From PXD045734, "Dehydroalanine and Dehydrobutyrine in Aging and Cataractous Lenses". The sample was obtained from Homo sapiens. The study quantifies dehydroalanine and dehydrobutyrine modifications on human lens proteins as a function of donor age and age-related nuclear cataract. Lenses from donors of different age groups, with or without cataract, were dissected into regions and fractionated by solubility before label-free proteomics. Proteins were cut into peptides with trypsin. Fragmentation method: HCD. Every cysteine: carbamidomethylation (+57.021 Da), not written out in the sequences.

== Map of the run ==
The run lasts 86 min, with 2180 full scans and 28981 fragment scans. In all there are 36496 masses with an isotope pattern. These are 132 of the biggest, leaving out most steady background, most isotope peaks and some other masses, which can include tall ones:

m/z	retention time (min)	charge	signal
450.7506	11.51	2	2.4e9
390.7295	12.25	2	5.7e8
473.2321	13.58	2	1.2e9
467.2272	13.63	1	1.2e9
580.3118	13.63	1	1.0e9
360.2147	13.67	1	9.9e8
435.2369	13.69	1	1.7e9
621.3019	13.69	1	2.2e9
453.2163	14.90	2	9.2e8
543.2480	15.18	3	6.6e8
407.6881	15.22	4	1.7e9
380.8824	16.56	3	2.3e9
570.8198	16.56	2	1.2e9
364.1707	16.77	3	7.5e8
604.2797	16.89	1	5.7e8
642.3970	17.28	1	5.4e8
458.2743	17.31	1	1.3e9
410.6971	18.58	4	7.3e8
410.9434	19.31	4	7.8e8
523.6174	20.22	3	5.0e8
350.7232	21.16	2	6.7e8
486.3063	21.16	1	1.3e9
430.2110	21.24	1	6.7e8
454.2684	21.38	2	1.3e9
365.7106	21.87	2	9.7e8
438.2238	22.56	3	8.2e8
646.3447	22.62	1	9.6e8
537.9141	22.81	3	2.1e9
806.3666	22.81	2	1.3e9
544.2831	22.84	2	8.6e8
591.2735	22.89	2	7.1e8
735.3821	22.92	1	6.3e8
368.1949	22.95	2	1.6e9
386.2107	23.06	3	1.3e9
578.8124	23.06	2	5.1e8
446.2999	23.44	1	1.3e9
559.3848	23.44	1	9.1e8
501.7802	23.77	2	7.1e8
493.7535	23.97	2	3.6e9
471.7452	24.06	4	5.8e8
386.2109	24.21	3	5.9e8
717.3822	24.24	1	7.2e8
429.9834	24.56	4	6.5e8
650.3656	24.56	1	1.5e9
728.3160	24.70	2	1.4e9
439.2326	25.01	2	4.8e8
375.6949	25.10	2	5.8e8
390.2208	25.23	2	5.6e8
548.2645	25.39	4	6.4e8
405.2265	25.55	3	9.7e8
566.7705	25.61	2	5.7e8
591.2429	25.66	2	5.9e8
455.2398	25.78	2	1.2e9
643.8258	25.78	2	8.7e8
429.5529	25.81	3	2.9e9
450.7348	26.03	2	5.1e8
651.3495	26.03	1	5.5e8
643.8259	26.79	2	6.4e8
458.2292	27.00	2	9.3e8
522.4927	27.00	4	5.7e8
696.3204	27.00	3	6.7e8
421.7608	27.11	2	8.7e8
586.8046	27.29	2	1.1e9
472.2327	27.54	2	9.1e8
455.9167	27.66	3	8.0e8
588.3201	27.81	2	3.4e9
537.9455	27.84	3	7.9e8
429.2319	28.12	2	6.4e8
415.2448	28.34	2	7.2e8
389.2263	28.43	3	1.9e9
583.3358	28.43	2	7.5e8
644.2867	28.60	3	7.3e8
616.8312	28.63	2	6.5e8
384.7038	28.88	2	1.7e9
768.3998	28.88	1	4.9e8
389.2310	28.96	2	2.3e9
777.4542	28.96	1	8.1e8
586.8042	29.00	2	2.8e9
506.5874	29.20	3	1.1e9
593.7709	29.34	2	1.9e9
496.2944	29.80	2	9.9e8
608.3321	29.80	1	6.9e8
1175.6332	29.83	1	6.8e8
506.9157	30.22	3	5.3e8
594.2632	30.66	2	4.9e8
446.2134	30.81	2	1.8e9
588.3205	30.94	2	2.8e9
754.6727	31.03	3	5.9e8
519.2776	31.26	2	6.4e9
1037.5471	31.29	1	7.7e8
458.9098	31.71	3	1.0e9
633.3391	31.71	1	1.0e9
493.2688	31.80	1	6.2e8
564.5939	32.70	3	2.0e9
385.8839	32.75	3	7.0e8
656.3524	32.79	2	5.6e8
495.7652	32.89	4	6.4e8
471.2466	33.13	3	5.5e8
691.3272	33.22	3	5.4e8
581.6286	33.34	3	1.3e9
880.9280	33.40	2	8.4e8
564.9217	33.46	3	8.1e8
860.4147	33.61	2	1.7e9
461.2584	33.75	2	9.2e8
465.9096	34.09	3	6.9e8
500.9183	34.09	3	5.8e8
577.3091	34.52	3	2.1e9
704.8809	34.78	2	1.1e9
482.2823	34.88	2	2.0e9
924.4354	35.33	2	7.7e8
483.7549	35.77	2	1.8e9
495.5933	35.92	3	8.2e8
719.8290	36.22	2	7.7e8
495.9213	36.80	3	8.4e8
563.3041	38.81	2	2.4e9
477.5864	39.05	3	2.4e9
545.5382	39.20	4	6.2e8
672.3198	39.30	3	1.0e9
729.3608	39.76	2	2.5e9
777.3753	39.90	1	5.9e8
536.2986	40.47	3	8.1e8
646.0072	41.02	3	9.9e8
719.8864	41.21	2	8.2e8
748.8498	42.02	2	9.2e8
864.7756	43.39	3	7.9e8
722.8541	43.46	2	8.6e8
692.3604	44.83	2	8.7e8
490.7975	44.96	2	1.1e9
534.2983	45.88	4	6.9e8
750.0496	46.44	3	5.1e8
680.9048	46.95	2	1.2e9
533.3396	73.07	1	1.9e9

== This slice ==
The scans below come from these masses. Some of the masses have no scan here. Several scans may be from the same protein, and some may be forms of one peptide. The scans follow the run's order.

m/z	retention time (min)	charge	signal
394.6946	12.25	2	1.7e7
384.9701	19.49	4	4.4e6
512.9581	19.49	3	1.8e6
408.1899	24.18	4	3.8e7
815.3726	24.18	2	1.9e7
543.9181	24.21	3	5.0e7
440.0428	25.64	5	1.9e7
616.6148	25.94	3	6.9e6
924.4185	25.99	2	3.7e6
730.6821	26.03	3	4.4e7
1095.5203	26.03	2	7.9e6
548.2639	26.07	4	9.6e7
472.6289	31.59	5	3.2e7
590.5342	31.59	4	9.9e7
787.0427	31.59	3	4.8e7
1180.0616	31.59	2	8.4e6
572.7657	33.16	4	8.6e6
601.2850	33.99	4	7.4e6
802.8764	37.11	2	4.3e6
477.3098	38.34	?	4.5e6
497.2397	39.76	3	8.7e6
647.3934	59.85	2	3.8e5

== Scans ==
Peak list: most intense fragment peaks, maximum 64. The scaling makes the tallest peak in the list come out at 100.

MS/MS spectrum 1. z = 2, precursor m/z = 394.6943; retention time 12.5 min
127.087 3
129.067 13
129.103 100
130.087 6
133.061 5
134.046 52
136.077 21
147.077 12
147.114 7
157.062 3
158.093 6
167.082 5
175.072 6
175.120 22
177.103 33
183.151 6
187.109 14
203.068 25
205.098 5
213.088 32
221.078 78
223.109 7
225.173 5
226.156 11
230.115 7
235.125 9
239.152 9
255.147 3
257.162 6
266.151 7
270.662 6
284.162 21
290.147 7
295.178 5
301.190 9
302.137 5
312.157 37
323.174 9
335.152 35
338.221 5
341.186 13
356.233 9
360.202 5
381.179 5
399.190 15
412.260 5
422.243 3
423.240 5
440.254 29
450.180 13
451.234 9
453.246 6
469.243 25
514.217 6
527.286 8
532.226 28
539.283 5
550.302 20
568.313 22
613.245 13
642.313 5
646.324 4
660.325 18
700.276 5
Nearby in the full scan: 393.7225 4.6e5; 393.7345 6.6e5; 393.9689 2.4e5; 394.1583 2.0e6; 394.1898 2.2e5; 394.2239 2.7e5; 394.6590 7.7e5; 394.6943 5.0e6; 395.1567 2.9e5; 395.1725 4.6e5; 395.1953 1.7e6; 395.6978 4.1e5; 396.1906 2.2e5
Explained peaks:
- y(1)+ +R, 175.120
- y(2)+ +C, 335.152
- y(3)+ +D, 450.180
- y(5)+ +PL, 660.325
- b(2)+ +AG, 129.067
- y(1)-NH3+, 158.093
- y(5)-H2O+, 642.313
Best candidate: AGPLDCR
Estimated probability: 25%
Not ruled out: KGGDLPSD (10%)

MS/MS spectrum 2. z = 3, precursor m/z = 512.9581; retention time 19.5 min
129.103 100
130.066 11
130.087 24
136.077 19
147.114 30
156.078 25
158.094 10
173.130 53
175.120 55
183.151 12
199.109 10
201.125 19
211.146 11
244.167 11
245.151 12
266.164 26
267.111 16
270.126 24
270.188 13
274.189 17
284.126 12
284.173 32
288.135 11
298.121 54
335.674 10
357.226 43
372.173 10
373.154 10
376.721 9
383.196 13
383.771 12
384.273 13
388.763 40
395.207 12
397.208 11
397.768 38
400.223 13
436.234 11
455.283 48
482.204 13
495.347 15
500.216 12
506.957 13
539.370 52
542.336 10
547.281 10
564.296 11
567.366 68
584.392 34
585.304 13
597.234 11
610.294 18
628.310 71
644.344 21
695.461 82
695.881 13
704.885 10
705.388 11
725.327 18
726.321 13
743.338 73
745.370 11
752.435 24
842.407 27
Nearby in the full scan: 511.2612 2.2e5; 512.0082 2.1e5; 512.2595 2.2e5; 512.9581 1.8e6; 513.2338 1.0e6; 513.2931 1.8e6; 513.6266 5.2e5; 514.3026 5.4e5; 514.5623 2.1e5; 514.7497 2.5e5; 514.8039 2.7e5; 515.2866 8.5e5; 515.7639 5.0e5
Explained peaks:
- y(1)+ +K, 147.114
- y(2)+ +H, 284.173
- y(5)+ +SQE, 628.310
- y(6)+ +D, 743.338
- y(6)++, 372.173
- y(7)+ +V, 842.407
- b(2)+ +SL, 201.125
- b(3)+ +R, 357.226
- b(5)+ +PI, 567.366
- b(6)+ +K, 695.461
- b(7)++ +V, 397.768
- b(8)++ +D, 455.283
- b(12)++, 695.881
- y(1)-H2O+, 129.103
- y(1)-NH3+, 130.087
- y(2)-H2O+, 266.164
- y(3)-H2O+, 395.207
- y(5)-H2O+, 610.294
- y(6)-H2O+, 725.327
- b(7)-H2O++, 388.763
- a(2)+, 173.130
- a(5)+, 539.370
- precursor-H2O+++, 506.957
- internal PI-CO, 183.151
- internal PI, 211.146
- internal EH, 267.111
- internal SQEH, 482.204
- internal RPIK, 495.347
Best candidate: SLRPIKVDSQEHK
Estimated probability: 99%
Protein: Beta-crystallin B2 (CRYBB2, P43320)

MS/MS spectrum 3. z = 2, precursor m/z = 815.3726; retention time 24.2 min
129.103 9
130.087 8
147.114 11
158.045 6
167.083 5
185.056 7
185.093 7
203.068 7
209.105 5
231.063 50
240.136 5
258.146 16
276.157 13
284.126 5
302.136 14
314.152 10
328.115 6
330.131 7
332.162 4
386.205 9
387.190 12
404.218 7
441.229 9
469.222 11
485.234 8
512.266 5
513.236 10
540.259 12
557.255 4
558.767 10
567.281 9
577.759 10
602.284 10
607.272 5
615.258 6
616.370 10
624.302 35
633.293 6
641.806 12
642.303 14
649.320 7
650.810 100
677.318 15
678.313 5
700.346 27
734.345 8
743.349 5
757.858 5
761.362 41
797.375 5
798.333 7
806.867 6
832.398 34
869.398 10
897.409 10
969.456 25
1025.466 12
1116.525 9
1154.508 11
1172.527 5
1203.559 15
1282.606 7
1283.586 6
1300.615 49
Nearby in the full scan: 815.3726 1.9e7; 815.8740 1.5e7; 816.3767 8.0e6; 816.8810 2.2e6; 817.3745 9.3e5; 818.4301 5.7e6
Explained peaks:
- y(1)+ +K, 147.114
- y(2)+ +E, 276.157
- y(3)+ +Q, 404.218
- y(4)+ +Y, 567.281
- y(5)+ +G, 624.302
- y(6)+ +H, 761.362
- y(7)+ +A, 832.398
- y(8)+ +H, 969.456
- y(8)++, 485.234
- y(9)+ +F, 1116.525
- y(9)++, 558.767
- y(10)+ +S, 1203.559
- y(10)++, 602.284
- y(11)+ +P, 1300.615
- y(11)++, 650.810
- y(12)++ +V, 700.346
- y(13)++ +D, 757.858
- b(2)+ +DD, 231.063
- b(3)+ +V, 330.131
- y(1)-H2O+, 129.103
- y(1)-NH3+, 130.087
- y(2)-H2O+, 258.146
- y(3)-H2O+, 386.205
- y(3)-NH3+, 387.190
- y(5)-NH3+, 607.272
- y(6)-H2O+, 743.349
- y(11)-H2O+, 1282.606
- y(11)-NH3+, 1283.586
- y(11)-H2O++, 641.806
- y(11)-NH3++, 642.303
- a(2)+, 203.068
- a(3)+, 302.136
- internal PS-H2O, 167.083
- internal PS, 185.093
- internal HA, 209.105
- internal PSF-H2O, 314.152
- internal PSF, 332.162
- internal PSFH, 469.222
- internal PSFHA, 540.259
- internal PSFHAH, 677.318
Best candidate: DDVPSFHAHGYQEK
Estimated probability: 99%
Protein: Beta-crystallin B2 (CRYBB2, P43320)

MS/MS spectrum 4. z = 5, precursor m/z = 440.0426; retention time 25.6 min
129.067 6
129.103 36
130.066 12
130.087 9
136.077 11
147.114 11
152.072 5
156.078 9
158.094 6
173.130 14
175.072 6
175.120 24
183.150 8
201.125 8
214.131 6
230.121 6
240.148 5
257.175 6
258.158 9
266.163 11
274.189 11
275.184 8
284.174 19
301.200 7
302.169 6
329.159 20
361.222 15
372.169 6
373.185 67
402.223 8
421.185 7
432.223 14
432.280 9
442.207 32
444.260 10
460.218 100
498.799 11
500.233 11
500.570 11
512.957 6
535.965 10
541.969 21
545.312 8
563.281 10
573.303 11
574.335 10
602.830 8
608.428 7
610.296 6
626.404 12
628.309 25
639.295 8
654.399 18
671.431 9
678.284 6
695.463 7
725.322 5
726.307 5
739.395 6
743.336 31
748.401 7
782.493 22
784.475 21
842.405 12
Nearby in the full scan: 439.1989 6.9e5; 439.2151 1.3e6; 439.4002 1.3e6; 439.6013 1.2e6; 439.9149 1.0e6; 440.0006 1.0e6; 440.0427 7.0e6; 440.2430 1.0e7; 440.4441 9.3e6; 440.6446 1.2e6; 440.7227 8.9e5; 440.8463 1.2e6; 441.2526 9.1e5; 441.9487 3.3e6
Compared with scan 2, this peptide measures about 659.32 Da heavier. Shared peaks include scan 2's y(1)+, y(2)+, y(5)+, y(6)+, y(6)++ and y(7)+.
Explained peaks:
- y(1)+ +K, 147.114
- y(2)+ +H, 284.174
- y(5)+ +SQE, 628.309
- y(6)+ +D, 743.336
- y(6)++, 372.169
- y(7)+ +V, 842.405
- y(13)+++, 512.957
- y(14)+++ +S, 541.969
- b(2)+ +RT, 258.158
- b(3)+ +D, 373.185
- b(4)+ +S, 460.218
- b(5)+ +L, 573.303
- y(1)-H2O+, 129.103
- y(1)-NH3+, 130.087
- y(2)-H2O+, 266.163
- y(5)-H2O+, 610.296
- y(6)-H2O+, 725.322
- y(6)-NH3+, 726.307
- b(2)-H2O+, 240.148
- b(4)-H2O+, 442.207
- a(4)+, 432.223
- a(5)+, 545.312
- internal SL-CO, 173.130
- internal SS, 175.072
- internal SL, 201.125
- internal SSLR, 444.260
Best candidate: RTDSLSSLRPIKVDSQEHK
Estimated probability: 99%
Protein: Beta-crystallin B2 (CRYBB2, P43320)

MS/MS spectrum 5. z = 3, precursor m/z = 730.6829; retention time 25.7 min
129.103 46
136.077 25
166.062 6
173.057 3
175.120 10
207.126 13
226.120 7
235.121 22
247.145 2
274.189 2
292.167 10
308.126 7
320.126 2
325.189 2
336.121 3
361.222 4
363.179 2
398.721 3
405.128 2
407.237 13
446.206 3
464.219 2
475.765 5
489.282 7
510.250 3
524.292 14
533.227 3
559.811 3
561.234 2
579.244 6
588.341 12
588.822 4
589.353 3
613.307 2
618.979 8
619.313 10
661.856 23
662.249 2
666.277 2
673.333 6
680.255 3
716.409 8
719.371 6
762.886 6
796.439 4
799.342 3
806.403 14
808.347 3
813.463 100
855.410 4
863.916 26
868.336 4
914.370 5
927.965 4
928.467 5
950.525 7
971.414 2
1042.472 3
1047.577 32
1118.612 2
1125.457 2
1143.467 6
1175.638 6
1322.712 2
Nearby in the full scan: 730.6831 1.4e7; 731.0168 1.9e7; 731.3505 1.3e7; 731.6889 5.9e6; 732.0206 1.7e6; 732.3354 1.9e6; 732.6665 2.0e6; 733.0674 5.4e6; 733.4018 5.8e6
Explained peaks:
- y(1)+ +R, 175.120
- y(2)+ +V, 274.189
- y(3)+ +S, 361.222
- y(4)+ +Q, 489.282
- y(6)+ +QV, 716.409
- y(7)+ +P, 813.463
- y(7)++, 407.237
- y(8)+ +H, 950.525
- y(8)++, 475.765
- y(9)+ +P, 1047.577
- y(9)++, 524.292
- y(10)+ +A, 1118.612
- y(10)++, 559.811
- y(11)+ +G, 1175.638
- y(12)+ +F, 1322.712
- y(12)++, 661.856
- y(13)++ +D, 719.371
- y(14)++ +S, 762.886
- y(15)++ +S, 806.403
- y(16)++ +D, 863.916
- y(17)++ +K, 927.965
- y(17)+++, 618.979
- y(18)+++ +Y, 673.333
- b(2)+ +GD, 173.057
- b(3)+ +Y, 336.121
- b(4)+ +K, 464.219
- b(5)+ +D, 579.244
- b(6)+ +S, 666.277
- b(8)+ +SD, 868.336
- b(11)+ +FGA, 1143.467
- y(7)-NH3+, 796.439
- y(7)-NH3++, 398.721
- y(16)-NH3++, 855.410
- b(4)-H2O+, 446.206
- b(5)-H2O+, 561.234
- b(11)-H2O+, 1125.457
- a(3)+, 308.126
- internal PH-CO, 207.126
- internal PQ, 226.120
- internal PH, 235.121
- internal YK, 292.167
- internal DFG, 320.126
- internal PQV, 325.189
- internal HPQ, 363.179
- internal DSSD, 405.128
- Imm-Y, 136.077
- y(17)+++ M+1, 619.313
- y(17)++ M+1, 928.467
Best candidate: GDYKDSSDFGAPHPQVQSVR
Estimated probability: 99%
Protein: Beta-crystallin B2 (CRYBB2, P43320)

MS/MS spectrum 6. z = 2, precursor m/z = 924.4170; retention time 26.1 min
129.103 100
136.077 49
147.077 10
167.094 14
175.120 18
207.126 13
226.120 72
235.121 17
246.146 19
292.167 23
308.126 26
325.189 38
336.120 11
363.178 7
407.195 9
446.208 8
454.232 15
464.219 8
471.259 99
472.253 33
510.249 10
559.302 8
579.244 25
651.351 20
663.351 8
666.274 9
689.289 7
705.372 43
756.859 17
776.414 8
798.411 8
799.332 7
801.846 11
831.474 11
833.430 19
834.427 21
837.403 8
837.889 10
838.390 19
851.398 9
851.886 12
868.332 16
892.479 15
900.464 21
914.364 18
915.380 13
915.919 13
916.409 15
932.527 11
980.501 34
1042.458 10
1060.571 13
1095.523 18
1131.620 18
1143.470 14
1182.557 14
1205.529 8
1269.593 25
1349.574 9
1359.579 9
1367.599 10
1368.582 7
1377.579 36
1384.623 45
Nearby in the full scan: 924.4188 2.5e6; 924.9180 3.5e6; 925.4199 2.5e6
Relative to scan 5, this peptide measures about 342.21 Da lighter. Shared peaks include that scan's b(3)+, b(4)+, b(5)+, b(6)+, b(8)+ and b(11)+. Shifted by that mass: scan 5's y(4)+ to 147.077 (y(1)+ here), y(7)+ to 471.259 (y(4)+ here), y(9)+ to 705.372 (y(6)+ here), y(10)+ to 776.414 (y(7)+ here), y(11)+ to 833.430 (y(8)+ here).
Explained peaks:
- y(1)+ +Q, 147.077
- y(2)+ +V, 246.146
- y(4)+ +PQ, 471.259
- y(6)+ +PH, 705.372
- y(7)+ +A, 776.414
- y(8)+ +G, 833.430
- y(9)+ +F, 980.501
- y(10)+ +D, 1095.523
- y(11)+ +S, 1182.557
- y(12)+ +S, 1269.593
- y(13)+ +D, 1384.623
- y(14)++ +K, 756.859
- y(15)++ +Y, 838.390
- b(3)+ +GDY, 336.120
- b(4)+ +K, 464.219
- b(5)+ +D, 579.244
- b(6)+ +S, 666.274
- b(8)+ +SD, 868.332
- b(11)+ +FGA, 1143.470
- b(13)+ +PH, 1377.579
- b(13)++, 689.289
- b(15)++ +PQ, 801.846
- b(16)++ +V, 851.398
- y(4)-NH3+, 454.232
- y(13)-NH3+, 1367.599
- b(4)-H2O+, 446.208
- b(13)-H2O+, 1359.579
- a(3)+, 308.126
- precursor-NH3++, 915.919
- internal PH-CO, 207.126
- internal PQ, 226.120
- internal PH, 235.121
- internal YK, 292.167
- internal PQV, 325.189
- internal HPQ, 363.178
- internal DYK, 407.195
- internal PHPQV, 559.302
- Imm-Y, 136.077
Best candidate: GDYKDSSDFGAPHPQVQ
Estimated probability: 99%
Protein: Beta-crystallin B2 (CRYBB2, P43320)

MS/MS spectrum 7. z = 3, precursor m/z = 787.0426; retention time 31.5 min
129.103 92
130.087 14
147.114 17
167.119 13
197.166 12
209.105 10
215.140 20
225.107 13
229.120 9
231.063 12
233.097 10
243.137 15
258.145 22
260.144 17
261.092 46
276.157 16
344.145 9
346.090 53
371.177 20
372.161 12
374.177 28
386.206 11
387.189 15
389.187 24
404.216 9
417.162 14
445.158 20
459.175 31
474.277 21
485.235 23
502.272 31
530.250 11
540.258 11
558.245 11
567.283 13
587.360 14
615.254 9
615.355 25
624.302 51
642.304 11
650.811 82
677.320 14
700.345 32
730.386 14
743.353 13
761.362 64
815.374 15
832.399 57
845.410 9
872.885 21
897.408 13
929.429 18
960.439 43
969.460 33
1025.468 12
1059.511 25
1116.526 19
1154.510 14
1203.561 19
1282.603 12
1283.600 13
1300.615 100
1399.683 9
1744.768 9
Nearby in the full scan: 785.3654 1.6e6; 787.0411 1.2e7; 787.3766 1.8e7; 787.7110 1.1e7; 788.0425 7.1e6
Relative to scan 3, the neutral mass is about 729.38 Da heavier. Shared peaks include scan 3's y(7)+, y(8)+, y(8)++, y(9)+, y(10)+, y(11)+, y(11)++ and y(12)++. Shifted by that mass: that scan's b(2)+ to 960.439 (b(8)+ here), b(3)+ to 1059.511 (b(9)+ here).
Explained peaks:
- y(1)+ +K, 147.114
- y(2)+ +E, 276.157
- y(3)+ +Q, 404.216
- y(4)+ +Y, 567.283
- y(5)+ +G, 624.302
- y(6)+ +H, 761.362
- y(7)+ +A, 832.399
- y(8)+ +H, 969.460
- y(8)++, 485.235
- y(9)+ +F, 1116.526
- y(10)+ +S, 1203.561
- y(11)+ +P, 1300.615
- y(11)++, 650.811
- y(12)+ +V, 1399.683
- y(12)++, 700.345
- y(14)++ +DD, 815.374
- y(15)+ +D, 1744.768
- y(15)++, 872.885
- y(16)++ +I, 929.429
- b(2)+ +KM, 260.144
- b(3)+ +E, 389.187
- b(4)+ +I, 502.272
- b(5)+ +I, 615.355
- b(6)+ +D, 730.386
- b(7)+ +D, 845.410
- b(8)+ +D, 960.439
- b(9)+ +V, 1059.511
- y(1)-H2O+, 129.103
- y(1)-NH3+, 130.087
- y(2)-H2O+, 258.145
- y(3)-H2O+, 386.206
- y(3)-NH3+, 387.189
- y(6)-H2O+, 743.353
- y(11)-H2O+, 1282.603
- b(3)-H2O+, 371.177
- b(3)-NH3+, 372.161
- a(4)+, 474.277
- a(5)+, 587.360
- internal HA, 209.105
- internal EI-CO, 215.140
- internal ID, 229.120
- internal DD, 231.063
- internal ME-CO, 233.097
- internal EI, 243.137
- internal ME, 261.092
- internal IDD, 344.145
- internal DDD, 346.090
- internal MEI, 374.177
- internal DDDV, 445.158
- internal IDDD, 459.175
- internal PSFHA, 540.258
- internal PSFHAH, 677.320
- y(11)-H2O+ M+1, 1283.600
Best candidate: KMEIIDDDVPSFHAHGYQEK
Estimated probability: 99%
Protein: Beta-crystallin B2 (CRYBB2, P43320)

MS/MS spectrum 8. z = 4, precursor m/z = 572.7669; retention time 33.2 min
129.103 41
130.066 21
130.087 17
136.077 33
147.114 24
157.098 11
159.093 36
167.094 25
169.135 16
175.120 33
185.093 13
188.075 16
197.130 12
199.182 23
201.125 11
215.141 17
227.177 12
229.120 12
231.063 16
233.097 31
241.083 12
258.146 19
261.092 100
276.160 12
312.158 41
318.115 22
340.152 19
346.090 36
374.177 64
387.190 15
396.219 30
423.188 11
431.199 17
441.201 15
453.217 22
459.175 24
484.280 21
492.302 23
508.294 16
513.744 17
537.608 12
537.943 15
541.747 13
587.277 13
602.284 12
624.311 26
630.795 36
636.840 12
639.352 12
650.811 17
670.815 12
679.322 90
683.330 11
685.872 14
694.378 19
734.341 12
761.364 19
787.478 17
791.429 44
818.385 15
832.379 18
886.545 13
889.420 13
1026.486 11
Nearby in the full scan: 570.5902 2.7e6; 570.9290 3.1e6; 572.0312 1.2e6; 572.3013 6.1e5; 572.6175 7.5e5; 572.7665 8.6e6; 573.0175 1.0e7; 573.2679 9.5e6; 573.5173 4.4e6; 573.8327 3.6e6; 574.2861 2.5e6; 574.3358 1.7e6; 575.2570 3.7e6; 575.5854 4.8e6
Explained peaks: -
Best candidate: no peptide assigned

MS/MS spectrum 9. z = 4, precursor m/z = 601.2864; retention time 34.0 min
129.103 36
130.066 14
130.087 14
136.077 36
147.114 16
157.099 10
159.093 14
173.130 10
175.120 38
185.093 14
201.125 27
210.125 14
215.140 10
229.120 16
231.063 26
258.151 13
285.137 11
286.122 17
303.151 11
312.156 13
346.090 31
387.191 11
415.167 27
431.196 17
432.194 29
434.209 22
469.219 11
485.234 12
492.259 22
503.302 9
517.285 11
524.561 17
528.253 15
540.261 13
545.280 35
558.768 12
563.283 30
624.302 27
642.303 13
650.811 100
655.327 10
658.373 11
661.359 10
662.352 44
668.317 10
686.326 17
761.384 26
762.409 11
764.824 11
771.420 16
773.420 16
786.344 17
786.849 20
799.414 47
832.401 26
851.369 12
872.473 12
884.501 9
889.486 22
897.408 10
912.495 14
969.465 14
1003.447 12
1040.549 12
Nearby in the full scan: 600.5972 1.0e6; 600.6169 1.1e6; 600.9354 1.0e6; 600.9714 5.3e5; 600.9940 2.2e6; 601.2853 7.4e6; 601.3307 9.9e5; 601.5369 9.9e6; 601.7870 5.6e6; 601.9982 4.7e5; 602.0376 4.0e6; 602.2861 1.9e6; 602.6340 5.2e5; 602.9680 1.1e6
Explained peaks:
- y(1)+ +K, 147.114
- y(5)+, 624.302
- y(7)+ +AH, 832.401
- y(8)+ +H, 969.465
- y(8)++, 485.234
- y(9)++ +F, 558.768
- y(11)++ +PS, 650.811
- y(11)+++, 434.209
- b(2)+ +K[+43.0058]M, 303.151
- b(3)+ +E, 432.194
- b(4)+ +I, 545.280
- b(8)+, 1003.447
- y(1)-H2O+, 129.103
- y(1)-NH3+, 130.087
- y(3)-NH3+, 387.191
- y(11)-NH3++, 642.303
- b(2)-H2O+, 285.137
- b(2)-NH3+, 286.122
- b(3)-NH3+, 415.167
- b(4)-NH3+, 528.253
- a(4)+, 517.285
- internal DVP, 312.156
- internal DDD, 346.090
- internal PSFH, 469.219
- internal PSFHA, 540.261
- Imm-Y, 136.077
Best candidate: K[+43.0058]MEIIDDDVPSFHAHGYQEK
Estimated probability: 45%
Not ruled out: [+43.0058]-KMEIIDDDVPSFHAHGYQEK (40%)
Protein: Beta-crystallin B2 (CRYBB2, P43320)

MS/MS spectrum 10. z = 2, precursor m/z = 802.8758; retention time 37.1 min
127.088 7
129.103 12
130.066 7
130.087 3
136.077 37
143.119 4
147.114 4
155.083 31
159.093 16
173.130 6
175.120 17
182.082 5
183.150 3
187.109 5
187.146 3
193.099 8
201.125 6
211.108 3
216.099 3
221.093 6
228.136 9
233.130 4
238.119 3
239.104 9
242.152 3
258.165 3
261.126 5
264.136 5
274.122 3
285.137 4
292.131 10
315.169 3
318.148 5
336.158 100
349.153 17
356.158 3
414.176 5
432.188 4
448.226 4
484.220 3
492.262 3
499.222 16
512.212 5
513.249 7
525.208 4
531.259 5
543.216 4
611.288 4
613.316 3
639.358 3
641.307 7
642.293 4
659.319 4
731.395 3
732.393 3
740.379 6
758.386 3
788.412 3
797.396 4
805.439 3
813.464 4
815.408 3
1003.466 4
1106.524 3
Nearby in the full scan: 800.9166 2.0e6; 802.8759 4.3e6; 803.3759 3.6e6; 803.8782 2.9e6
Explained peaks:
- y(1)+ +Y, 182.082
- y(2)+ +G, 239.104
- y(3)+ +P, 336.158
- y(4)+ +Y, 499.222
- b(2)+ +VQ, 228.136
- b(3)+ +S, 315.169
- b(6)+ +GTW, 659.319
- b(7)+ +V, 758.386
- b(8)+ +G, 815.408
- b(10)+ +YQ, 1106.524
- y(2)-H2O+, 221.093
- y(3)-H2O+, 318.148
- b(2)-NH3+, 211.108
- b(6)-H2O+, 641.307
- b(6)-NH3+, 642.293
- b(7)-H2O+, 740.379
- b(8)-H2O+, 797.396
- internal PG-CO, 127.088
- internal PG, 155.083
- internal QS, 216.099
- internal YP-CO, 233.130
- internal YP, 261.126
- internal YQ-CO, 264.136
- internal YQ, 292.131
- internal GYQ, 349.153
- internal SGTW, 432.188
- Imm-Y, 136.077
- Imm-W, 159.093
Best candidate: VQSGTWVGYQYPGY
Estimated probability: 99%
Protein: Beta-crystallin B2 (CRYBB2, P43320)

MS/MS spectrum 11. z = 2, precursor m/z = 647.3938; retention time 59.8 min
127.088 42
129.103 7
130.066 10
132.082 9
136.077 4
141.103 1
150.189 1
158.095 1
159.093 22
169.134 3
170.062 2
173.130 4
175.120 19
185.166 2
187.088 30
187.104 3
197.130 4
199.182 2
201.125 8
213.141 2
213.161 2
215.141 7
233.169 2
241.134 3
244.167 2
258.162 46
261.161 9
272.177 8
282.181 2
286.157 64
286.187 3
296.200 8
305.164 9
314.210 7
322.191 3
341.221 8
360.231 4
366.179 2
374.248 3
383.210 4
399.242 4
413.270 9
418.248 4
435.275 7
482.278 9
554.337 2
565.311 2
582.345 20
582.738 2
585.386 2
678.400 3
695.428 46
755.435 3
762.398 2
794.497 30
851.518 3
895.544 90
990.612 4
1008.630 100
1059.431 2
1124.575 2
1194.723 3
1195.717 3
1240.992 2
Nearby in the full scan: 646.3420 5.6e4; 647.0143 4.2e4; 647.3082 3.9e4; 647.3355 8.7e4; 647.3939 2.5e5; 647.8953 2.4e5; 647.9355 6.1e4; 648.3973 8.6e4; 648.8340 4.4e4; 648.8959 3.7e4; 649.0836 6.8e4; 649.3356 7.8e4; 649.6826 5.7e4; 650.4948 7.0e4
Explained peaks:
- y(1)+ +R, 175.120
- y(2)+ +F, 322.191
- y(3)+ +I, 435.275
- y(4)+ +F, 582.345
- y(5)+ +L, 695.428
- y(6)+ +V, 794.497
- y(7)+ +T, 895.544
- y(8)+ +L, 1008.630
- y(9)+ +W, 1194.723
- b(2)+ +VW, 286.157
- b(3)+ +L, 399.242
- y(1)-NH3+, 158.095
- y(2)-NH3+, 305.164
- y(3)-NH3+, 418.248
- y(4)-NH3+, 565.311
- y(5)-NH3+, 678.400
- y(8)-H2O+, 990.612
- b(4)-H2O+, 482.278
- a(2)+, 258.162
- internal TV-CO, 173.130
- internal VL-CO, 185.166
- internal LT-H2O, 197.130
- internal TV, 201.125
- internal VL, 213.161
- internal LT, 215.141
- internal LF-CO, 233.169
- internal LF, 261.161
- internal LTV-H2O, 296.200
- internal LTV, 314.210
- internal VLF, 360.231
- internal LFI, 374.248
- Imm-W, 159.093
- y(9)+ M+1, 1195.717
Best candidate: VWLTVLFIFR
Estimated probability: 99%
Protein: Gap junction alpha-8 protein (GJA8, P48165) (or a close relative)

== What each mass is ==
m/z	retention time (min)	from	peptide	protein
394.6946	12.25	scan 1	AGPLDCR (only a guess)	-
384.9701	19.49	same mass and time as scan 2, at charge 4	SLRPIKVDSQEHK	CRYBB2
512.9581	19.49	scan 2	SLRPIKVDSQEHK	CRYBB2
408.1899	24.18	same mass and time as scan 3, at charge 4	DDVPSFHAHGYQEK	CRYBB2
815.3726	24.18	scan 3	DDVPSFHAHGYQEK	CRYBB2
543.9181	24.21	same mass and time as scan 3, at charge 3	DDVPSFHAHGYQEK	CRYBB2
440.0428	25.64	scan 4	RTDSLSSLRPIKVDSQEHK	CRYBB2
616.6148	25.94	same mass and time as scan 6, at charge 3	GDYKDSSDFGAPHPQVQ	CRYBB2
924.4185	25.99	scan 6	GDYKDSSDFGAPHPQVQ	CRYBB2
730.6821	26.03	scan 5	GDYKDSSDFGAPHPQVQSVR	CRYBB2
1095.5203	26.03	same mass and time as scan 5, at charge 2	GDYKDSSDFGAPHPQVQSVR	CRYBB2
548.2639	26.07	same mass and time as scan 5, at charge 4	GDYKDSSDFGAPHPQVQSVR	CRYBB2
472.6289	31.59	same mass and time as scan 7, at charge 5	KMEIIDDDVPSFHAHGYQEK	CRYBB2
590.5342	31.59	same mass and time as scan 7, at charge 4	KMEIIDDDVPSFHAHGYQEK	CRYBB2
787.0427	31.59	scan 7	KMEIIDDDVPSFHAHGYQEK	CRYBB2
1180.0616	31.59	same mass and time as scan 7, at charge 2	KMEIIDDDVPSFHAHGYQEK	CRYBB2
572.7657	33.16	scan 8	unlabelled	-
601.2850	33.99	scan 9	K[+43.0058]MEIIDDDVPSFHAHGYQEK (site uncertain)	CRYBB2
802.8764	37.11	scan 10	VQSGTWVGYQYPGY	CRYBB2
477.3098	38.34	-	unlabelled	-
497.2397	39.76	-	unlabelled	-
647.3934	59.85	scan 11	VWLTVLFIFR	GJA8 (or a close relative)

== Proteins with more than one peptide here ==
- Scans 2, 3, 4, 5, 6, 7, 9 and 10: 7 peptides of Beta-crystallin B2 (CRYBB2, P43320). These scans cover residues 90-108, 121-140, 146-159 and 169-188 of its 205 residues.